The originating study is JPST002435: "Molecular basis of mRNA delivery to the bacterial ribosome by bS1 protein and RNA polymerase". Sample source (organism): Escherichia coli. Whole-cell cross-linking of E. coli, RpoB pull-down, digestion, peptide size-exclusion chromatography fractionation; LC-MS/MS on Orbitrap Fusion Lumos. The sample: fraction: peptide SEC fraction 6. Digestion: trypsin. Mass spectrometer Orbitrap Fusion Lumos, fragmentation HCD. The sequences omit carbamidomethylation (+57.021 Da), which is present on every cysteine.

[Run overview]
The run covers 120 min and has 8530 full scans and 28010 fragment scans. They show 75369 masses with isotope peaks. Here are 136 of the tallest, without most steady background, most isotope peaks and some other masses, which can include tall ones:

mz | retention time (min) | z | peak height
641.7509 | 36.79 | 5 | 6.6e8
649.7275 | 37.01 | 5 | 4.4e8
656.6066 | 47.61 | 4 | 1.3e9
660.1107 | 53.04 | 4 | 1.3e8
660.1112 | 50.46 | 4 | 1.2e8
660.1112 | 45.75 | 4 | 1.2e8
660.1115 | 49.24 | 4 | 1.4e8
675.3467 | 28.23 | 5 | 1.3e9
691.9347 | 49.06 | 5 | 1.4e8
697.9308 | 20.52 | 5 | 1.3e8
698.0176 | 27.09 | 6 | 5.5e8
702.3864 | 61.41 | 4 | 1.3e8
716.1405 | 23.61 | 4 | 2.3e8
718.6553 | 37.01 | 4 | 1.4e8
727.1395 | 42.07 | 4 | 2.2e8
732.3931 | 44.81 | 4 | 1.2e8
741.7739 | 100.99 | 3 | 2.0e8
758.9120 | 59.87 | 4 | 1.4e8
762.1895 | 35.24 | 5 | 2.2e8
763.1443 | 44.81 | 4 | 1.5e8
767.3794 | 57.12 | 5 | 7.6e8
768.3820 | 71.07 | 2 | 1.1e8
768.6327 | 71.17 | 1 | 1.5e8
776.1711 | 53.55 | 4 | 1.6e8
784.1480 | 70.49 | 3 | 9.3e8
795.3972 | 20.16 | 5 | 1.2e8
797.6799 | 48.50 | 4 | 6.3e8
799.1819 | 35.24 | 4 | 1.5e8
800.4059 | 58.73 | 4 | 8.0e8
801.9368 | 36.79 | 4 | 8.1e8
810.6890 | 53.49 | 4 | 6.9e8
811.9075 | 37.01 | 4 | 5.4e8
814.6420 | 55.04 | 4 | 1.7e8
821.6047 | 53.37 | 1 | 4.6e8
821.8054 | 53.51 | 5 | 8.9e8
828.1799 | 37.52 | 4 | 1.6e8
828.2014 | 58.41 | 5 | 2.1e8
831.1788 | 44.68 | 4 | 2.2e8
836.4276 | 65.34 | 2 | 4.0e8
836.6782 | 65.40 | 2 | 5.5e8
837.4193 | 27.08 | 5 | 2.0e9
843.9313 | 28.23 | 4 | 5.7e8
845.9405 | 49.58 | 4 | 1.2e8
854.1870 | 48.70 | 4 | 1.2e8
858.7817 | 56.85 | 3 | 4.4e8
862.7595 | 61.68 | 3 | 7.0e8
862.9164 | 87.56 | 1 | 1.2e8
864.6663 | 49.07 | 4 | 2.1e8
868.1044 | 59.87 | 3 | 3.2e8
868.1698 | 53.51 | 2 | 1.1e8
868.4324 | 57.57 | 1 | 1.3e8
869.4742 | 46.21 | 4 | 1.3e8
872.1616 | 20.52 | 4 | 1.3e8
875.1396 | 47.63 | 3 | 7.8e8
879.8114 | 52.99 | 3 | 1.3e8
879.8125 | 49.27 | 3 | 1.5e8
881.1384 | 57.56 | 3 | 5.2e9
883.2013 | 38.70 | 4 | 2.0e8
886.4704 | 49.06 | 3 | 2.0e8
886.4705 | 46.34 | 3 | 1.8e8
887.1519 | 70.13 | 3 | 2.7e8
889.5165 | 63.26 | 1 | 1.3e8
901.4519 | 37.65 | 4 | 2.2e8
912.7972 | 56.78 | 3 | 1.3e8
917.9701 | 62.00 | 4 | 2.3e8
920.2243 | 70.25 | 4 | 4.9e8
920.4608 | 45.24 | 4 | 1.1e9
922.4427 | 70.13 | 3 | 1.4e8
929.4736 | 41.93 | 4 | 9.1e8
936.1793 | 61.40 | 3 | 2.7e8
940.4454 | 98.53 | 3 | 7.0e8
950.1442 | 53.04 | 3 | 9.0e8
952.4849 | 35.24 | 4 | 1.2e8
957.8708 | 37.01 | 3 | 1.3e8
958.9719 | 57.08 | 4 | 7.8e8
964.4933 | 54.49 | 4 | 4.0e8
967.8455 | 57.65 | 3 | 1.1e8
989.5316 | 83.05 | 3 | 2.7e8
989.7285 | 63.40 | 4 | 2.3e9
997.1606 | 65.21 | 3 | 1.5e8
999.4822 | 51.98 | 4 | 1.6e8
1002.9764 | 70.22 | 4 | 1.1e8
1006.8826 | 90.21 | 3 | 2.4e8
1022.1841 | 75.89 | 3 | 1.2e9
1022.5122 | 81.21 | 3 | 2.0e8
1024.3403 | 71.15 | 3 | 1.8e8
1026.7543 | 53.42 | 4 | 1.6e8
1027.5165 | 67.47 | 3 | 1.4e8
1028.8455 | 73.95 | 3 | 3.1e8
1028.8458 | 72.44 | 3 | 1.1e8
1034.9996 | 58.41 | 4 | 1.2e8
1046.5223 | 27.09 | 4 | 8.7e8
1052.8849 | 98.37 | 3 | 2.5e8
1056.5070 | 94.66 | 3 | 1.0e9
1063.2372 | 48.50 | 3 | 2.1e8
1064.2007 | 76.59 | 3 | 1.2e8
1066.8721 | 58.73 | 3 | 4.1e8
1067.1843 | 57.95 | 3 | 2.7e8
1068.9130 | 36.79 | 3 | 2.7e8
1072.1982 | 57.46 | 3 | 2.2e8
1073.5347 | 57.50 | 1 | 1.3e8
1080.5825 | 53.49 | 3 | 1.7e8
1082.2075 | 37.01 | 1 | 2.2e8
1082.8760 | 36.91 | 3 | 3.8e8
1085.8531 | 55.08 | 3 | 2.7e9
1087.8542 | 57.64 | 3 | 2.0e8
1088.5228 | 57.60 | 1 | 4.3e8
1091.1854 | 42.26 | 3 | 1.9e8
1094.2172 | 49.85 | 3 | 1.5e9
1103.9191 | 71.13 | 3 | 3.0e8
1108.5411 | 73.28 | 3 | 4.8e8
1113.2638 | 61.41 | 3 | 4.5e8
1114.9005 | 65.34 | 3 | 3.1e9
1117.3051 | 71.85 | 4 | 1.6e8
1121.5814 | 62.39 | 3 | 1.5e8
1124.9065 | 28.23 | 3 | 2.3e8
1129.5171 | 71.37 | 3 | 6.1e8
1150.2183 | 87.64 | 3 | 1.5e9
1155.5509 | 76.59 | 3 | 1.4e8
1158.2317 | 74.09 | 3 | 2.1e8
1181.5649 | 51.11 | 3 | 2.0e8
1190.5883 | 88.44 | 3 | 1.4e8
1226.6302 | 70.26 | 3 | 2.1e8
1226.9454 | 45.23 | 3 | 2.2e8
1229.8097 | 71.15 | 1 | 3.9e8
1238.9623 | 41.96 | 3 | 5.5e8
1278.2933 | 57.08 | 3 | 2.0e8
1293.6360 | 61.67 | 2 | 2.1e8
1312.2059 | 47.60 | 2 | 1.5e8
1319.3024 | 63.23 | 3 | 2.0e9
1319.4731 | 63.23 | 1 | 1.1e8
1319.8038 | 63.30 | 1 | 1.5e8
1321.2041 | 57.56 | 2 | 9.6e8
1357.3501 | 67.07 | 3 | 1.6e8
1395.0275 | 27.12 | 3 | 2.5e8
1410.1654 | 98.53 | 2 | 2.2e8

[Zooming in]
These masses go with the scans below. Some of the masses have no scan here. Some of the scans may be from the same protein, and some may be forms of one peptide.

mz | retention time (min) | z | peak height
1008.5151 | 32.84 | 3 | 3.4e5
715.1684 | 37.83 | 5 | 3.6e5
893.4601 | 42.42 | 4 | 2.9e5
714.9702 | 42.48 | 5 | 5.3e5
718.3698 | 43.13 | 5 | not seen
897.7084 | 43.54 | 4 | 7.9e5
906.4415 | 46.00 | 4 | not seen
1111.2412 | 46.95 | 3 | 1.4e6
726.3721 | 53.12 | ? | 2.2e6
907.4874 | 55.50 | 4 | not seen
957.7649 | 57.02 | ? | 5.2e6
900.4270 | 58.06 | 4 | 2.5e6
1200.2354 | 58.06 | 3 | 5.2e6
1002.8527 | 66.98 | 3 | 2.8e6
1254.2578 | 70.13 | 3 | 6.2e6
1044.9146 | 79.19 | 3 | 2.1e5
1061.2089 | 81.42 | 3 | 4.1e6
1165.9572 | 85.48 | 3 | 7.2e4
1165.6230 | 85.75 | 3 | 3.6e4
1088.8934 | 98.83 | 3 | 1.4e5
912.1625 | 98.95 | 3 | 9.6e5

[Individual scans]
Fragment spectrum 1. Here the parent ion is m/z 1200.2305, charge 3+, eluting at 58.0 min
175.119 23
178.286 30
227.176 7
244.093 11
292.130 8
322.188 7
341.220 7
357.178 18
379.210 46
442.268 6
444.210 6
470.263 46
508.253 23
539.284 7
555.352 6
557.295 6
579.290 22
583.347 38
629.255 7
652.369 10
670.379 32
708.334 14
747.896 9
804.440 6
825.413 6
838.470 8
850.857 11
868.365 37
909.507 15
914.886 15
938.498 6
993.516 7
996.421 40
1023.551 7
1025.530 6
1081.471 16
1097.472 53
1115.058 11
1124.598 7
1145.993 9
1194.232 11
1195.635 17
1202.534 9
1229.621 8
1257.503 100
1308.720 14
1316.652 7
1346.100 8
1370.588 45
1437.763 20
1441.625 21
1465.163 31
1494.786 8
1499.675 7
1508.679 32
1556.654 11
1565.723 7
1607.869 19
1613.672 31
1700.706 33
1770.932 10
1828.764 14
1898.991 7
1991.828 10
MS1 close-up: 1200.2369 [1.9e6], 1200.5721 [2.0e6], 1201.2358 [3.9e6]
Ions assigned: 175.12 [y1], 322.19 [y2], 379.21 [y3], 508.25 [y4], 579.29 [y5], 708.33 [y6], 868.37 [y7], 996.42 [y8], 1097.47 [y9], 1257.50 [y10], 629.26 [y10^2+], 1370.59 [y11], 1441.63 [y12], 1556.65 [y13], 1613.67 [y14], 1700.71 [y15], 850.86 [y15^2+], 1828.76 [y16], 914.89 [y16^2+], 1991.83 [y17], 1081.47 [y19^2+], 1145.99 [y20^2+], 1202.53 [y21^2+], 1465.16 [y27^2+], 1508.68 [y28^2+], 227.18 [b2], 341.22 [b3], 470.26 [b4], 583.35 [b5], 670.38 [b6], 838.47 [b8], 909.51 [b9], 1023.55 [b10], 1124.60 [b11], 1195.64 [b12], 1308.72 [b13], 1437.76 [b14], 1494.79 [b15], 1607.87 [b16], 1770.93 [b17], 1898.99 [b18], 1499.68 [y28-H2O^2+], 652.37 [b6-H2O], 442.27 [a4], 555.35 [a5], 1194.23 [precursor-H2O^3+], 244.09 [internal-NE], 292.13 [internal-YQ], 357.18 [internal-INE], 444.21 [internal-NEIS]
Candidates:
1) IINEISPAANTALEGLYQSGDALCTQCEAEGFR | 99%

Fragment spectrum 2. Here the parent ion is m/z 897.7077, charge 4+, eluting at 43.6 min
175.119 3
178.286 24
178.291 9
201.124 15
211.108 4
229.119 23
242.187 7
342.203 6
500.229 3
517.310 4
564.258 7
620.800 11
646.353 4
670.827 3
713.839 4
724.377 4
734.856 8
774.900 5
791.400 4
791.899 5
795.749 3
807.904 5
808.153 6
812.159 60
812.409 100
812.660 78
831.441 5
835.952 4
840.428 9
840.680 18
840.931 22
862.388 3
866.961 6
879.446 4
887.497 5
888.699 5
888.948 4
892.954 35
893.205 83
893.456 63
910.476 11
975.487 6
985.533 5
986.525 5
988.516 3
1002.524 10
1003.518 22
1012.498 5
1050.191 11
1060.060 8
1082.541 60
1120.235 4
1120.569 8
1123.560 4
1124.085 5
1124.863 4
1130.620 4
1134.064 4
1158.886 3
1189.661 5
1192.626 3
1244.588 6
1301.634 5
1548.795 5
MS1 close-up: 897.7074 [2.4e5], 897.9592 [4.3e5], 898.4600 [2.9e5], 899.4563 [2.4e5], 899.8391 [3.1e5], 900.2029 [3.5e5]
Ions assigned: 175.12 [y1], 517.31 [y4], 646.35 [y5], 887.50 [y7], 1002.52 [y8], 1130.62 [y9], 1548.80 [y13], 774.90 [y13^2+], 831.44 [y14^2+], 866.96 [y15^2+], 910.48 [y16^2+], 1003.52 [y17^2+], 1060.06 [y18^2+], 1124.09 [y19^2+], 1192.63 [y20^2+], 975.49 [y24^3+], 812.41 [y27^4+], 1120.57 [y28^3+], 840.68 [y28^4+], 229.12 [b2], 342.20 [b3], 791.90 [b13^2+], 211.11 [b2-H2O], 201.12 [a2], 893.21 [precursor-H2O^4+], 893.46 [precursor-NH3^4+], 812.66 [y27^4+ isotope], 840.93 [y28^4+ isotope]
Candidates:
1) EVLPPQH[+15.9949]NCLHQLWSALSTTEKDQLEQITR | 25%
2) EVLP[+15.9949]PQHNCLHQLWSALSTTEKDQLEQITR | 20%
3) EVLPP[+15.9949]QHNCLHQLWSALSTTEKDQLEQITR | 20%
4) EVLPPQHNCLH[+15.9949]QLWSALSTTEKDQLEQITR | 5%

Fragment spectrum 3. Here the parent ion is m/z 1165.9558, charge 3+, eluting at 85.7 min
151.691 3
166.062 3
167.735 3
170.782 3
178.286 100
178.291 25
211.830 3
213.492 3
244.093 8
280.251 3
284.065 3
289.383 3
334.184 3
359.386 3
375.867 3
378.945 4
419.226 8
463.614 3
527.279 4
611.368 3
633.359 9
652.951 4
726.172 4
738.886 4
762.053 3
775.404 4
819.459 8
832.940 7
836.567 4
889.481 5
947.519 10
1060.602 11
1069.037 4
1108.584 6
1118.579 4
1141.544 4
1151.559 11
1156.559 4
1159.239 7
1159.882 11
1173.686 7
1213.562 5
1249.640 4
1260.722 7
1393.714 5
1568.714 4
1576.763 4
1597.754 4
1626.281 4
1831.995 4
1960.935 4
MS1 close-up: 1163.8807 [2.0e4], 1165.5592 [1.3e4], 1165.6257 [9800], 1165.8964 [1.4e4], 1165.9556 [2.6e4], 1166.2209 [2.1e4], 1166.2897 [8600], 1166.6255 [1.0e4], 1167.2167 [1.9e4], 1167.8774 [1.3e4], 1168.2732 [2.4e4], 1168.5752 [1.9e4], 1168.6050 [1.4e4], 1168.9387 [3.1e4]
Ions assigned: 419.23 [y5], 633.36 [y7], 819.46 [y9], 947.52 [y10], 1060.60 [y11], 1173.69 [y12], 1260.72 [y13], 1108.58 [b11], 1393.71 [b14], 832.94 [b17^2+], 889.48 [b18^2+], 738.89 [b15-H2O^2+]
Candidates:
1) GIMLDHATGIVVGETAVIENDVSILQSVTLGGTGK via the M+1 peak | 55%
2) GIMLDHATGIVVGETAVIEN[+0.9840]DVSILQSVTLGGTGK | 30%

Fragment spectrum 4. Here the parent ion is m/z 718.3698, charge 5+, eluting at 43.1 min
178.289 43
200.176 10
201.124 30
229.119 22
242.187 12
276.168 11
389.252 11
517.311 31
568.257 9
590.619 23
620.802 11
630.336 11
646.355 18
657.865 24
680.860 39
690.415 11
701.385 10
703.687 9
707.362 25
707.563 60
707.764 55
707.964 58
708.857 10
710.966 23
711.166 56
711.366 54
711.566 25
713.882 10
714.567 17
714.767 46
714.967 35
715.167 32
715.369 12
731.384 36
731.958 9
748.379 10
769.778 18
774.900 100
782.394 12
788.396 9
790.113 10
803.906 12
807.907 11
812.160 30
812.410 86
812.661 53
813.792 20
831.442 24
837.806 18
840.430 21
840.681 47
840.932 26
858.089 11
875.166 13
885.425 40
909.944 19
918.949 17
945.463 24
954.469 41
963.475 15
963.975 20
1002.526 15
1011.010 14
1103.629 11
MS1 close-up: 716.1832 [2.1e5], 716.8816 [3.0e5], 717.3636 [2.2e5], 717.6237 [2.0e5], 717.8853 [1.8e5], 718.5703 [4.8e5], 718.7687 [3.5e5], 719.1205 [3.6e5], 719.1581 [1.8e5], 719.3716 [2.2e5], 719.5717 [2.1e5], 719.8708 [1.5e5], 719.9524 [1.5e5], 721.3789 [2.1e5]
Ions assigned: 276.17 [y2], 389.25 [y3], 517.31 [y4], 646.36 [y5], 1002.53 [y8], 630.34 [y10^2+], 680.86 [y11^2+], 731.38 [y12^2+], 774.90 [y13^2+], 831.44 [y14^2+], 229.12 [b2], 963.98 [b16^2+], 201.12 [a2], 714.77 [precursor-H2O^5+], 714.97 [precursor-NH3^5+], 715.17 [precursor-NH3^5+ isotope], 715.37 [precursor-NH3^5+ 2nd isotope]
Candidates:
1) EVLPPQHNCLHQLW[+15.9949]SALSTTEKDQLEQITR | 20%
2) EVLPPQH[+15.9949]NCLHQLWSALSTTEKDQLEQITR | 5%
3) EVLPPQHNCLH[+15.9949]QLWSALSTTEKDQLEQITR | 5%

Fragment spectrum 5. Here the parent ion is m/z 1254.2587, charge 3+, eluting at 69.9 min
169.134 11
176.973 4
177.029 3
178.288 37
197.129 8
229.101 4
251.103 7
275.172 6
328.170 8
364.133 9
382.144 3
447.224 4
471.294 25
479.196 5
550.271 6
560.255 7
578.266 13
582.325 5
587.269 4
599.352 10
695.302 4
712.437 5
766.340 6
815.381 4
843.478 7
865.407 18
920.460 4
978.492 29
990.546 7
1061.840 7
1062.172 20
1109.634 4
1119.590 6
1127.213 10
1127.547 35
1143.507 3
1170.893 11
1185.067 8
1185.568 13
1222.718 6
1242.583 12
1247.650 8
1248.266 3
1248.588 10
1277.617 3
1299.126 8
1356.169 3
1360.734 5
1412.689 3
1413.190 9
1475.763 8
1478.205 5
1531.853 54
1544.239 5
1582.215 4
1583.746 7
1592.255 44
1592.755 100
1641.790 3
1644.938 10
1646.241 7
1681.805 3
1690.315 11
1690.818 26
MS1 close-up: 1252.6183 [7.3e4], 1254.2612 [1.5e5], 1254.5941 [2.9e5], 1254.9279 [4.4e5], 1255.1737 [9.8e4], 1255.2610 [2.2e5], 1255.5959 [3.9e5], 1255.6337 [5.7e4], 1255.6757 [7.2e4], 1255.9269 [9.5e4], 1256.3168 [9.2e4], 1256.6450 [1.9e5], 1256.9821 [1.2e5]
Ions assigned: no ion series assigned
Candidates: none found

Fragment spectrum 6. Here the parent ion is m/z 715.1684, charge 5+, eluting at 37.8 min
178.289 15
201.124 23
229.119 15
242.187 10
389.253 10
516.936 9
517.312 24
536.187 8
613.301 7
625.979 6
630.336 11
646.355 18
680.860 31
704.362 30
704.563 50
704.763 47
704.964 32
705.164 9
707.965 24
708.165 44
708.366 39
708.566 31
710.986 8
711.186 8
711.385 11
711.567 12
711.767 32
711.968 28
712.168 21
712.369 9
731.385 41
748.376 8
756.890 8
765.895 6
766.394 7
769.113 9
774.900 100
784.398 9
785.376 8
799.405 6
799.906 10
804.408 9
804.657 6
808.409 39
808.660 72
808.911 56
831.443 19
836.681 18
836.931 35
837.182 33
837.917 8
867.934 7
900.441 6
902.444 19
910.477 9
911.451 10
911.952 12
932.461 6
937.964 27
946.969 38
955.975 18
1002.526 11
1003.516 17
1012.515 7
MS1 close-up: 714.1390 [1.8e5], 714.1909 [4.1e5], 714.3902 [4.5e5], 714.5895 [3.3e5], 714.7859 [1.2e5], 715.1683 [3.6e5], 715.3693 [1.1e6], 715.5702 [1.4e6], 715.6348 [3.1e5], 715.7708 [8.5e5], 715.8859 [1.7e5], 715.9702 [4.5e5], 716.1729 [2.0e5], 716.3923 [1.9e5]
Ions assigned: 389.25 [y3], 517.31 [y4], 646.36 [y5], 1002.53 [y8], 630.34 [y10^2+], 680.86 [y11^2+], 731.39 [y12^2+], 774.90 [y13^2+], 516.94 [y13^3+], 831.44 [y14^2+], 910.48 [y16^2+], 1003.52 [y17^2+], 229.12 [b2], 955.98 [b16^2+], 1012.52 [b17^2+], 704.36 [b18^3+], 765.90 [y13-H2O^2+], 766.39 [y13-NH3^2+], 784.40 [b7-NH3], 867.93 [b14-H2O^2+], 911.45 [b15-H2O^2+], 946.97 [b16-H2O^2+], 201.12 [a2], 711.57 [precursor-H2O^5+], 711.77 [precursor-NH3^5+], 711.97 [precursor-NH3^5+ isotope], 712.17 [precursor-NH3^5+ 2nd isotope], 712.37 [precursor-NH3^5+ 3rd isotope], 911.95 [b15-H2O^2+ isotope]
Candidates:
1) EVLPPQHNCLHQLWSALSTTEKDQLEQITR | 90%

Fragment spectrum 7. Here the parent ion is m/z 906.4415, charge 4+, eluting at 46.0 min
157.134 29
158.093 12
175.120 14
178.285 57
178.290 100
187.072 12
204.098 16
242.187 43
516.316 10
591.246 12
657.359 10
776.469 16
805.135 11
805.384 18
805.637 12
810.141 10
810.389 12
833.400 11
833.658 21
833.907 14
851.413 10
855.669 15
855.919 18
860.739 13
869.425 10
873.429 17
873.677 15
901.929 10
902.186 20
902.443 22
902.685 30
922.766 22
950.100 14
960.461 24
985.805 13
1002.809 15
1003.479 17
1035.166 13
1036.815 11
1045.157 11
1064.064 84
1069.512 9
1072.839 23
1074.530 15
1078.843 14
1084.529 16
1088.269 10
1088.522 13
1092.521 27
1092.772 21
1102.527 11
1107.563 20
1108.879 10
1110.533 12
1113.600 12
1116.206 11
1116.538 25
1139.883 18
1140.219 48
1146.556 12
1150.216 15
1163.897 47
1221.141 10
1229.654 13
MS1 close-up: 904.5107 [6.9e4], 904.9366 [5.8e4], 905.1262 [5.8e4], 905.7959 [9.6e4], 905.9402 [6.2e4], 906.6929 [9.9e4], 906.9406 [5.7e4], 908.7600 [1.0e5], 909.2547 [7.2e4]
Ions assigned: 175.12 [y1], 516.32 [y4], 776.47 [y6], 1107.56 [y9], 1146.56 [y31^3+], 1069.51 [b30^3+], 1150.22 [b32^3+], 158.09 [a2], 901.93 [precursor-H2O^4+], 902.19 [precursor-NH3^4+], 902.44 [precursor-NH3^4+ isotope], 902.69 [precursor-NH3^4+ 2nd isotope]
Candidates:
1) NADGELEVTTTGHQGSHIFSSFSLGNCFIVLER | 60%

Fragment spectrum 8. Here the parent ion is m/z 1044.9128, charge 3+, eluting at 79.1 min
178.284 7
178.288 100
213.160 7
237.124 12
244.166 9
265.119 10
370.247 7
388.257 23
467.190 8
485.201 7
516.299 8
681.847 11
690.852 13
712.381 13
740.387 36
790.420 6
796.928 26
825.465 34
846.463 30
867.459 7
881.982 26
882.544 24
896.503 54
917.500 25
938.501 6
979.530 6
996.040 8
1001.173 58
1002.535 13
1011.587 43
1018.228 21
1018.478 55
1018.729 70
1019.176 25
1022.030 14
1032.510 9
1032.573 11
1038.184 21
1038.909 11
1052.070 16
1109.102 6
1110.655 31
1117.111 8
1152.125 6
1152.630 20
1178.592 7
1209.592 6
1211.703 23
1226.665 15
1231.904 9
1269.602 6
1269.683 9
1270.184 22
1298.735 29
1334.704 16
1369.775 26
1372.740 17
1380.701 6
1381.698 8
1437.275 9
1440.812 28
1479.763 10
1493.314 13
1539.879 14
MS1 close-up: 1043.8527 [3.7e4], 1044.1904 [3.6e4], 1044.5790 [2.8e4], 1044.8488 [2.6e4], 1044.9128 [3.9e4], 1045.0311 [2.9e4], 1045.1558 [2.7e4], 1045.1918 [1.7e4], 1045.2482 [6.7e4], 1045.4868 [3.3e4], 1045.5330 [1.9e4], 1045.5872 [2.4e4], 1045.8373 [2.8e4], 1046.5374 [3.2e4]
Ions assigned: no ion series assigned
Candidates: unidentified

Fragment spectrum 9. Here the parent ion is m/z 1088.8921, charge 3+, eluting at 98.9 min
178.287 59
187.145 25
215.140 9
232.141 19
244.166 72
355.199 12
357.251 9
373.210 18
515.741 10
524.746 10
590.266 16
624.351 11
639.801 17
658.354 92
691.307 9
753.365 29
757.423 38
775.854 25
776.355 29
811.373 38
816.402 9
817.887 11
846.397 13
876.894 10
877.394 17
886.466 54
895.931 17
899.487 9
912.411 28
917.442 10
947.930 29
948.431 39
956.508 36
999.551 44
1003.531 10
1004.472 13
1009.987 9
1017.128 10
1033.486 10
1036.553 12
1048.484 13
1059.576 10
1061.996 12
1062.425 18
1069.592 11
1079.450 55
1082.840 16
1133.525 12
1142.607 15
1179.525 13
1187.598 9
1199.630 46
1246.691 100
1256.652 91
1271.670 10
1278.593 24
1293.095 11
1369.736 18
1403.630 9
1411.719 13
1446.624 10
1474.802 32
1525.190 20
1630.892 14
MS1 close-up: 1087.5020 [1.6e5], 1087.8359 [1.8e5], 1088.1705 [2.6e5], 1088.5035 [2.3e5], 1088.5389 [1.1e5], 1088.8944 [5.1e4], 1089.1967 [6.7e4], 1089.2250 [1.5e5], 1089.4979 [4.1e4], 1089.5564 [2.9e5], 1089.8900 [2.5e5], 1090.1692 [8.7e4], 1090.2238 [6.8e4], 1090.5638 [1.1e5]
Ions assigned: 244.17 [y2], 373.21 [y3], 899.49 [y8], 956.51 [y9], 1069.59 [y10], 1271.67 [y12], 1059.58 [b10], 355.20 [y3-H2O]
Candidates:
1) GLPYISVLTDPTMGGVSASFAMLGDLNIAEPK | 60%

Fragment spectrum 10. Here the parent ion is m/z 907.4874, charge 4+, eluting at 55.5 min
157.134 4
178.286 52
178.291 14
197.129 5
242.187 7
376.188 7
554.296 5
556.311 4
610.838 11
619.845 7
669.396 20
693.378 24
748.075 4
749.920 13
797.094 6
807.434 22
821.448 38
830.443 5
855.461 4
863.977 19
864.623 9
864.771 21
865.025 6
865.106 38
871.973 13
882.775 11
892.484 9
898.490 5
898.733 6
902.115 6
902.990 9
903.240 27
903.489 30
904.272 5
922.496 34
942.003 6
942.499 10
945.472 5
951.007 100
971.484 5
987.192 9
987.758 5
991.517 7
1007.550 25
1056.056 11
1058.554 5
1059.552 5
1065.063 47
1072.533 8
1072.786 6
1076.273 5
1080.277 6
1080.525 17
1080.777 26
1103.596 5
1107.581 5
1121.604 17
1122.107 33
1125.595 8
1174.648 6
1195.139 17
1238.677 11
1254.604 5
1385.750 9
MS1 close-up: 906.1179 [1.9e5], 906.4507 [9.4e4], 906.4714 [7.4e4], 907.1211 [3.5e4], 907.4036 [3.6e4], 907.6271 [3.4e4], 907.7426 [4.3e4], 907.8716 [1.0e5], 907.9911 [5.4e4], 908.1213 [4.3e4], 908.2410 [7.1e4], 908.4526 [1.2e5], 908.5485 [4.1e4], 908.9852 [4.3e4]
Ions assigned: 1174.65 [y10], 821.45 [y15^2+], 871.97 [y16^2+], 922.50 [y17^2+], 951.01 [y18^2+], 1007.55 [y19^2+], 1065.06 [y20^2+], 1121.60 [y21^2+], 748.08 [y21^3+], 1195.14 [y22^2+], 797.09 [y22^3+], 556.31 [b5], 669.40 [b6], 1125.60 [b11], 1238.68 [b12], 619.85 [b12^2+], 1385.75 [b13], 693.38 [b13^2+], 749.92 [b14^2+], 807.43 [b15^2+], 863.98 [b16^2+], 892.48 [b17^2+], 942.00 [y18-H2O^2+], 942.50 [y18-NH3^2+], 1056.06 [y20-H2O^2+], 1107.58 [b11-H2O], 554.30 [b11-H2O^2+], 610.84 [b12-H2O^2+], 855.46 [b16-NH3^2+], 902.99 [precursor-H2O^4+], 903.24 [precursor-NH3^4+], 376.19 [internal-FID], 903.49 [precursor-NH3^4+ isotope], 1122.11 [y21^2+ isotope]
Candidates:
1) KVAEQIPNGSTLFIDIGTTPEAVAHALLNHSNLR | 90%

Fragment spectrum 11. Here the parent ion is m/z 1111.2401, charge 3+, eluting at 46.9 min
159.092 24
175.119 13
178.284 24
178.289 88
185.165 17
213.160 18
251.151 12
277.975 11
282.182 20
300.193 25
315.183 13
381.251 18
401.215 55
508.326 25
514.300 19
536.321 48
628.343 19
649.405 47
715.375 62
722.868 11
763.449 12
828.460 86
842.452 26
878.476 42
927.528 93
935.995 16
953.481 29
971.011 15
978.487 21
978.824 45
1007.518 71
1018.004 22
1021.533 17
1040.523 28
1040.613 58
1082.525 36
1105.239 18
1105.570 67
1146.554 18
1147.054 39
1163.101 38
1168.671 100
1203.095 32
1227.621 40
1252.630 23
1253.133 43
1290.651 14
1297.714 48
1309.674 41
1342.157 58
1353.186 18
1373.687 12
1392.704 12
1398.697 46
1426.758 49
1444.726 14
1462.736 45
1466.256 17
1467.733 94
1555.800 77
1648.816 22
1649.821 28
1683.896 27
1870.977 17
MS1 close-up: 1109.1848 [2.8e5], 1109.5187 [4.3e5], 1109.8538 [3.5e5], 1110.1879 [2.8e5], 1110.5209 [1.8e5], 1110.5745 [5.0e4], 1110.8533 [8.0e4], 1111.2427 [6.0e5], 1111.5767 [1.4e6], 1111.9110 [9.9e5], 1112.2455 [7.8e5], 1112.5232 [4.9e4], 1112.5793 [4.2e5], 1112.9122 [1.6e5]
Ions assigned: 175.12 [y1], 401.22 [y3], 514.30 [y4], 628.34 [y5], 715.38 [y6], 828.46 [y7], 927.53 [y8], 1040.61 [y9], 1168.67 [y11], 1297.71 [y12], 1426.76 [y13], 1555.80 [y14], 1683.90 [y15], 842.45 [y15^2+], 971.01 [y17^2+], 1021.53 [y18^2+], 1163.10 [y20^2+], 1227.62 [y21^2+], 1342.16 [y23^2+], 1398.70 [y24^2+], 1040.52 [y27^3+], 213.16 [b2], 300.19 [b3], 536.32 [b5], 649.41 [b6], 763.45 [b7], 878.48 [b8], 1007.52 [b9], 1290.65 [b11], 1462.74 [b13], 1648.82 [b14], 953.48 [b16^2+], 1018.00 [b17^2+], 1082.53 [b18^2+], 1146.55 [b20^2+], 1203.10 [b21^2+], 1252.63 [b22^2+], 1466.26 [b26^2+], 282.18 [b3-H2O], 381.25 [b4-H2O], 1373.69 [b12-H2O], 1444.73 [b13-H2O], 722.87 [b13-H2O^2+], 185.17 [a2], 508.33 [a5], 1105.24 [precursor-H2O^3+], 1105.57 [precursor-NH3^3+], 251.15 [internal-HI], 315.18 [internal-WK], 159.09 [imm W], 1147.05 [b20^2+ isotope], 1253.13 [b22^2+ isotope], 1649.82 [b14 isotope]
Candidates:
1) LVSVHINDEPWTAWKEEEGALVISNLPER | 99%

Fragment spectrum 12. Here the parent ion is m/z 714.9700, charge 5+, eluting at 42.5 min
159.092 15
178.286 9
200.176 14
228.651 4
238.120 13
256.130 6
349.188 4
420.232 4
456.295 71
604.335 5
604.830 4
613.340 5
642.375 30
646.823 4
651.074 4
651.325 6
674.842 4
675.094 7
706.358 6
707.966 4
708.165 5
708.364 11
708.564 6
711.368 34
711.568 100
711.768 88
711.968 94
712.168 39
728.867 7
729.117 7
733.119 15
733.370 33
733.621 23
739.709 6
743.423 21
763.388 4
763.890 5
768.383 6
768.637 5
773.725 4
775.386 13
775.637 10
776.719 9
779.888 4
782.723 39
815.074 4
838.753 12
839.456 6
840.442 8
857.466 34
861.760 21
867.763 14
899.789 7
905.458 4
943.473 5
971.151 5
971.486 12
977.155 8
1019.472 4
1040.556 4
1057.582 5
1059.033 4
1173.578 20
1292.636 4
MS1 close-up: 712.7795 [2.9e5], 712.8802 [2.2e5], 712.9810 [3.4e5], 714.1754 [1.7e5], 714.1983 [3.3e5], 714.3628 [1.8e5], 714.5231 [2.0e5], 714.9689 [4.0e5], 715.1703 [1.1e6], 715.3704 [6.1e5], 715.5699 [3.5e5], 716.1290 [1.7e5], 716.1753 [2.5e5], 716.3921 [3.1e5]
Ions assigned: 456.30 [y4], 228.65 [y4^2+], 642.38 [y5], 743.42 [y6], 857.47 [y7], 1057.58 [y9], 613.34 [y11^2+], 349.19 [b3], 1019.47 [b9], 763.39 [b13^2+], 739.71 [b19^3+], 1173.58 [b20^2+], 782.72 [b20^3+], 815.07 [b21^3+], 838.75 [b22^3+], 867.76 [b23^3+], 905.46 [b24^3+], 943.47 [b25^3+], 977.16 [b26^3+], 839.46 [y7-H2O], 840.44 [y7-NH3], 420.23 [y7-H2O^2+], 1040.56 [y9-NH3], 604.34 [y11-H2O^2+], 604.83 [y11-NH3^2+], 1292.64 [b23-NH3^2+], 711.37 [precursor-H2O^5+], 711.57 [precursor-NH3^5+], 238.12 [internal-PAS-H2O], 256.13 [internal-PAS], 159.09 [imm W], 711.77 [precursor-NH3^5+ isotope], 711.97 [precursor-NH3^5+ 2nd isotope], 712.17 [precursor-NH3^5+ 3rd isotope], 763.89 [b13^2+ isotope]
Candidates:
1) YGKPETIDDLKQHICLGFTEPASLNTWPIAR | 90%

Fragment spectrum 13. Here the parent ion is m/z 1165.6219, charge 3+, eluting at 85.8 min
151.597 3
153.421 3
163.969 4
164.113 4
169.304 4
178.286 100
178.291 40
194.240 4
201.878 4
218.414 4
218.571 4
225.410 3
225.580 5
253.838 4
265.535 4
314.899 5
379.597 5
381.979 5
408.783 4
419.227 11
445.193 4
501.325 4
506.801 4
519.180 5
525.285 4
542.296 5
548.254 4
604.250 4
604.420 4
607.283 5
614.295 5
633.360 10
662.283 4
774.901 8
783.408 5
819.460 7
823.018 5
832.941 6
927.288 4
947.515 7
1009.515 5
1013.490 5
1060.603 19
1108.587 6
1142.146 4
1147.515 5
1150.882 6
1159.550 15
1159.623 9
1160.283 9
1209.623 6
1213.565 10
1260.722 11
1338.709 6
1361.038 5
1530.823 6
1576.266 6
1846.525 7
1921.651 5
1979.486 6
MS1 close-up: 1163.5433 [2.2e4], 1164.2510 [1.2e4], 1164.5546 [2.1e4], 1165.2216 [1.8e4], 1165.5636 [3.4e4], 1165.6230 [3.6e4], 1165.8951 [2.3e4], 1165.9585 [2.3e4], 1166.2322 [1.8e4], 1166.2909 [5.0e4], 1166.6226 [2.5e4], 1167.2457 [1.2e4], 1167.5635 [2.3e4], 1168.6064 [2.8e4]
Ions assigned: 419.23 [y5], 633.36 [y7], 819.46 [y9], 947.52 [y10], 1060.60 [y11], 1260.72 [y13], 1009.52 [b10], 1108.59 [b11], 783.41 [b16^2+], 832.94 [b17^2+], 1338.71 [b26^2+], 1209.62 [b24-NH3^2+], 1159.62 [precursor-H2O^3+]
Candidates:
1) GIMLDHATGIVVGETAVIENDVSILQSVTLGGTGK | 90%

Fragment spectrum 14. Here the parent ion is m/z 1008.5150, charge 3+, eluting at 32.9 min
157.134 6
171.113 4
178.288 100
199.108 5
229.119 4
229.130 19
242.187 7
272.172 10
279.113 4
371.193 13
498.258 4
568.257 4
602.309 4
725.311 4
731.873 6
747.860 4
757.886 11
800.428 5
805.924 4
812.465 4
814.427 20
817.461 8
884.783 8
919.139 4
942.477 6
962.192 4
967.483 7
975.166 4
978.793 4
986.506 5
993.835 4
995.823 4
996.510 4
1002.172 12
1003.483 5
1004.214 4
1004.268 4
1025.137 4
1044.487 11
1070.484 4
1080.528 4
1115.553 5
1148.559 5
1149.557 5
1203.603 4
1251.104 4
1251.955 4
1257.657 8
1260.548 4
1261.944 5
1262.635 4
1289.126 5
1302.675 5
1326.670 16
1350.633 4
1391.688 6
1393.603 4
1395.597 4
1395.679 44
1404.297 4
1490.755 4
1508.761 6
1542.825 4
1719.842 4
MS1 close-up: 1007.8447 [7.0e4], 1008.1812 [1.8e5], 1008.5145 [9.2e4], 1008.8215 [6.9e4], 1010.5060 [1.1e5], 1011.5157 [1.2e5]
Ions assigned: 725.31 [y6], 1080.53 [y9], 1395.68 [y12], 1508.76 [y13], 1326.67 [y23^2+], 199.11 [b2], 371.19 [b4], 757.89 [b14^2+], 814.43 [b15^2+], 1490.76 [y13-H2O], 1149.56 [b11-H2O], 171.11 [a2], 1002.17 [precursor-H2O^3+]
Candidates:
1) TPATPDQAEKQPLHIPFAIELYDNEGK via the M+1 peak | 60%

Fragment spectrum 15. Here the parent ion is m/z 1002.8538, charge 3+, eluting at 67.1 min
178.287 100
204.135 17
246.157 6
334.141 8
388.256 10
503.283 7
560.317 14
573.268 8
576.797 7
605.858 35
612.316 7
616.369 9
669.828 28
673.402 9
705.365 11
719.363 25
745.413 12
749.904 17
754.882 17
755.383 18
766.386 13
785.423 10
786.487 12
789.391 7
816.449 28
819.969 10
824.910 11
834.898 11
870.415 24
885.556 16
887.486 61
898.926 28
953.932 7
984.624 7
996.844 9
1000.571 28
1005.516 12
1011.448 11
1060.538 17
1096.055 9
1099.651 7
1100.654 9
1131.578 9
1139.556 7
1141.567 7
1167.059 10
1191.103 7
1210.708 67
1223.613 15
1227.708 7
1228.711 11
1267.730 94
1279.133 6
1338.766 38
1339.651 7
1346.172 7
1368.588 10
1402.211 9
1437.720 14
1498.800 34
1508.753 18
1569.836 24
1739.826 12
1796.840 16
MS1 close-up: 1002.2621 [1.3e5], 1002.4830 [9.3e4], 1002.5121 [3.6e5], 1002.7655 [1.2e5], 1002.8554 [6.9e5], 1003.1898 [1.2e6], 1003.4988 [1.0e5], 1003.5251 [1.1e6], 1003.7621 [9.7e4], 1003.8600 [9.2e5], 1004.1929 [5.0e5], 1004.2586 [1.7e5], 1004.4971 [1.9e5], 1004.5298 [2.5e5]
Ions assigned: no ion series assigned
Candidates: not identified

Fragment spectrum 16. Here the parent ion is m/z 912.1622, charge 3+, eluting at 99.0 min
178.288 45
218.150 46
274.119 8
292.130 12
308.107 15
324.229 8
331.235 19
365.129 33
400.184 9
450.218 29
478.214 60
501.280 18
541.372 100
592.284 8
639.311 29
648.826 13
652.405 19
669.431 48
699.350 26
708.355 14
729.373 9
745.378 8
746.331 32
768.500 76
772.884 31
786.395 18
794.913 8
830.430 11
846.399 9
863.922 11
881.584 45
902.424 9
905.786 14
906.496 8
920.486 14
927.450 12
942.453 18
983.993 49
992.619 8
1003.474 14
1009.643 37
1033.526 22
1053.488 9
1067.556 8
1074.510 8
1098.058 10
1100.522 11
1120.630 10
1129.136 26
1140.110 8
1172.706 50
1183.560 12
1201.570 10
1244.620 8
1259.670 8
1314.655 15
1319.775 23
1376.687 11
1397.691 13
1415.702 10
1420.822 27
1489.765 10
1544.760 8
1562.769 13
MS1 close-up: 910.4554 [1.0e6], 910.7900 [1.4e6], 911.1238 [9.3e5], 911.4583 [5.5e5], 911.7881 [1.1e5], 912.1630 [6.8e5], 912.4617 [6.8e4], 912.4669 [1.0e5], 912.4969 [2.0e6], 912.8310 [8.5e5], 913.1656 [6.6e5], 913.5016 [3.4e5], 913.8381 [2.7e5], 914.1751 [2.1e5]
Ions assigned: 218.15 [y2], 331.24 [y3], 541.37 [y5], 669.43 [y6], 768.50 [y7], 881.58 [y8], 1009.64 [y9], 1172.71 [y10], 1319.78 [y11], 1420.82 [y12], 1129.14 [y21^2+], 308.11 [b2], 365.13 [b3], 478.21 [b4], 746.33 [b7], 942.45 [b9], 1100.52 [b11], 1201.57 [b12], 1314.66 [b13], 1415.70 [b14], 1562.77 [b15], 652.41 [y6-NH3], 992.62 [y9-NH3], 1120.63 [y21-NH3^2+], 1183.56 [b12-H2O], 1397.69 [b14-H2O], 1544.76 [b15-H2O], 450.22 [a4], 292.13 [internal-YQ], 324.23 [internal-PLL]
Candidates:
1) FCGLPGNPVSATLTFYQLVQPLLAK | 99%

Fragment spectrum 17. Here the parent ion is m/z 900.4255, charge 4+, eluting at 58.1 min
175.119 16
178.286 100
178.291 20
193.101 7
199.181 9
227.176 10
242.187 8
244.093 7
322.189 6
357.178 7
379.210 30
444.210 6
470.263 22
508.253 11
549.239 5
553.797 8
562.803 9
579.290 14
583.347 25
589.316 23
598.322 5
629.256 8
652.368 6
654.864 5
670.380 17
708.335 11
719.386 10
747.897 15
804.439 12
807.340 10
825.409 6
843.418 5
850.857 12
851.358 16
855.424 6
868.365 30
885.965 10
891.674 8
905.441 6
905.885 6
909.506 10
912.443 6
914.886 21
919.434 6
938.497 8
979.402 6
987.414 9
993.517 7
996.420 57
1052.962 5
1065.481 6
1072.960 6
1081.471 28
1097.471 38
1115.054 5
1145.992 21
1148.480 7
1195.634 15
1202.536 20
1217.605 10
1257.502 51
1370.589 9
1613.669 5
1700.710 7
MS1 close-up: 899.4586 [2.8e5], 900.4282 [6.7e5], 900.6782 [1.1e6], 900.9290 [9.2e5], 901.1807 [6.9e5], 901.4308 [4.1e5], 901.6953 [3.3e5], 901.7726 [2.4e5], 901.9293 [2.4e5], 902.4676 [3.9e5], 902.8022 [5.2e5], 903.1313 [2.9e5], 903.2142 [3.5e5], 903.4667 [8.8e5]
The same neutral mass as scan 1, in a different charge state and at about the same time. Shared peaks include that scan's y11, y14, y15, y15^2+, y16^2+, y19^2+, y20^2+ and y21^2+.
Ions assigned: 175.12 [y1], 322.19 [y2], 379.21 [y3], 508.25 [y4], 579.29 [y5], 708.34 [y6], 868.37 [y7], 996.42 [y8], 1097.47 [y9], 549.24 [y9^2+], 1257.50 [y10], 629.26 [y10^2+], 1370.59 [y11], 1613.67 [y14], 807.34 [y14^2+], 1700.71 [y15], 850.86 [y15^2+], 914.89 [y16^2+], 1052.96 [y18^2+], 1081.47 [y19^2+], 1145.99 [y20^2+], 1202.54 [y21^2+], 227.18 [b2], 470.26 [b4], 583.35 [b5], 670.38 [b6], 909.51 [b9], 1195.63 [b12], 979.40 [y8-NH3], 905.89 [y16-H2O^2+], 987.41 [y17-H2O^2+], 1072.96 [y19-NH3^2+], 652.37 [b6-H2O], 199.18 [a2], 244.09 [internal-NE], 357.18 [internal-INE], 444.21 [internal-NEIS], 851.36 [y15^2+ isotope]
Candidates:
1) IINEISPAANTALEGLYQSGDALCTQCEAEGFR | 99%

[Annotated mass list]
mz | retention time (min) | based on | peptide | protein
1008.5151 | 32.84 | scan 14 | TPATPDQAEKQPLHIPFAIELYDNEGK via the M+1 peak (uncertain) | pepN, if the peptide is right
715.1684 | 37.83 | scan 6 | EVLPPQHNCLHQLWSALSTTEKDQLEQITR | mprA
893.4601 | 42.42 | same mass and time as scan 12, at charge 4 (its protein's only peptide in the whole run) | YGKPETIDDLKQHICLGFTEPASLNTWPIAR | yafC (rests on one peptide)
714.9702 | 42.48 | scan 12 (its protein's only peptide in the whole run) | YGKPETIDDLKQHICLGFTEPASLNTWPIAR | yafC (rests on one peptide)
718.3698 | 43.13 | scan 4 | EVLPPQHNCLHQLW[+15.9949]SALSTTEKDQLEQITR (only a guess) | mprA, if the peptide is right
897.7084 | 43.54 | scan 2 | EVLPPQH[+15.9949]NCLHQLWSALSTTEKDQLEQITR (only a guess) | mprA, if the peptide is right
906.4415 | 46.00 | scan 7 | NADGELEVTTTGHQGSHIFSSFSLGNCFIVLER (uncertain) | moeA, if the peptide is right
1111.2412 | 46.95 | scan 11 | LVSVHINDEPWTAWKEEEGALVISNLPER | pepN
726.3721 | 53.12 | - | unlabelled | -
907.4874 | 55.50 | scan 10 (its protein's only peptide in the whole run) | KVAEQIPNGSTLFIDIGTTPEAVAHALLNHSNLR | glpR (rests on one peptide)
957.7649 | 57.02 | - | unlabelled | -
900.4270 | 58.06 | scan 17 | IINEISPAANTALEGLYQSGDALCTQCEAEGFR | pepN
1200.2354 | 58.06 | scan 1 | IINEISPAANTALEGLYQSGDALCTQCEAEGFR | pepN
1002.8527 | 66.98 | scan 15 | unlabelled | -
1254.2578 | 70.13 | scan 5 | unlabelled | -
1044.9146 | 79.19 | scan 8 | unlabelled | -
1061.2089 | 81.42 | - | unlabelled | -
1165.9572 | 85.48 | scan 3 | GIMLDHATGIVVGETAVIENDVSILQSVTLGGTGK via the M+1 peak (uncertain) | cysE
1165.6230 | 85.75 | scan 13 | GIMLDHATGIVVGETAVIENDVSILQSVTLGGTGK | cysE
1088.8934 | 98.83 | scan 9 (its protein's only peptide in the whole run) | GLPYISVLTDPTMGGVSASFAMLGDLNIAEPK (uncertain) | accD, if the peptide is right (rests on one peptide)
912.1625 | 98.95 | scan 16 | FCGLPGNPVSATLTFYQLVQPLLAK | moeA

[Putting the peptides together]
- Scans 1, 11 and 17: 2 peptides of Aminopeptidase N (pepN, P04825). These scans cover residues 61-89 and 94-126 of its 870 residues. Scan 14 may belong here too.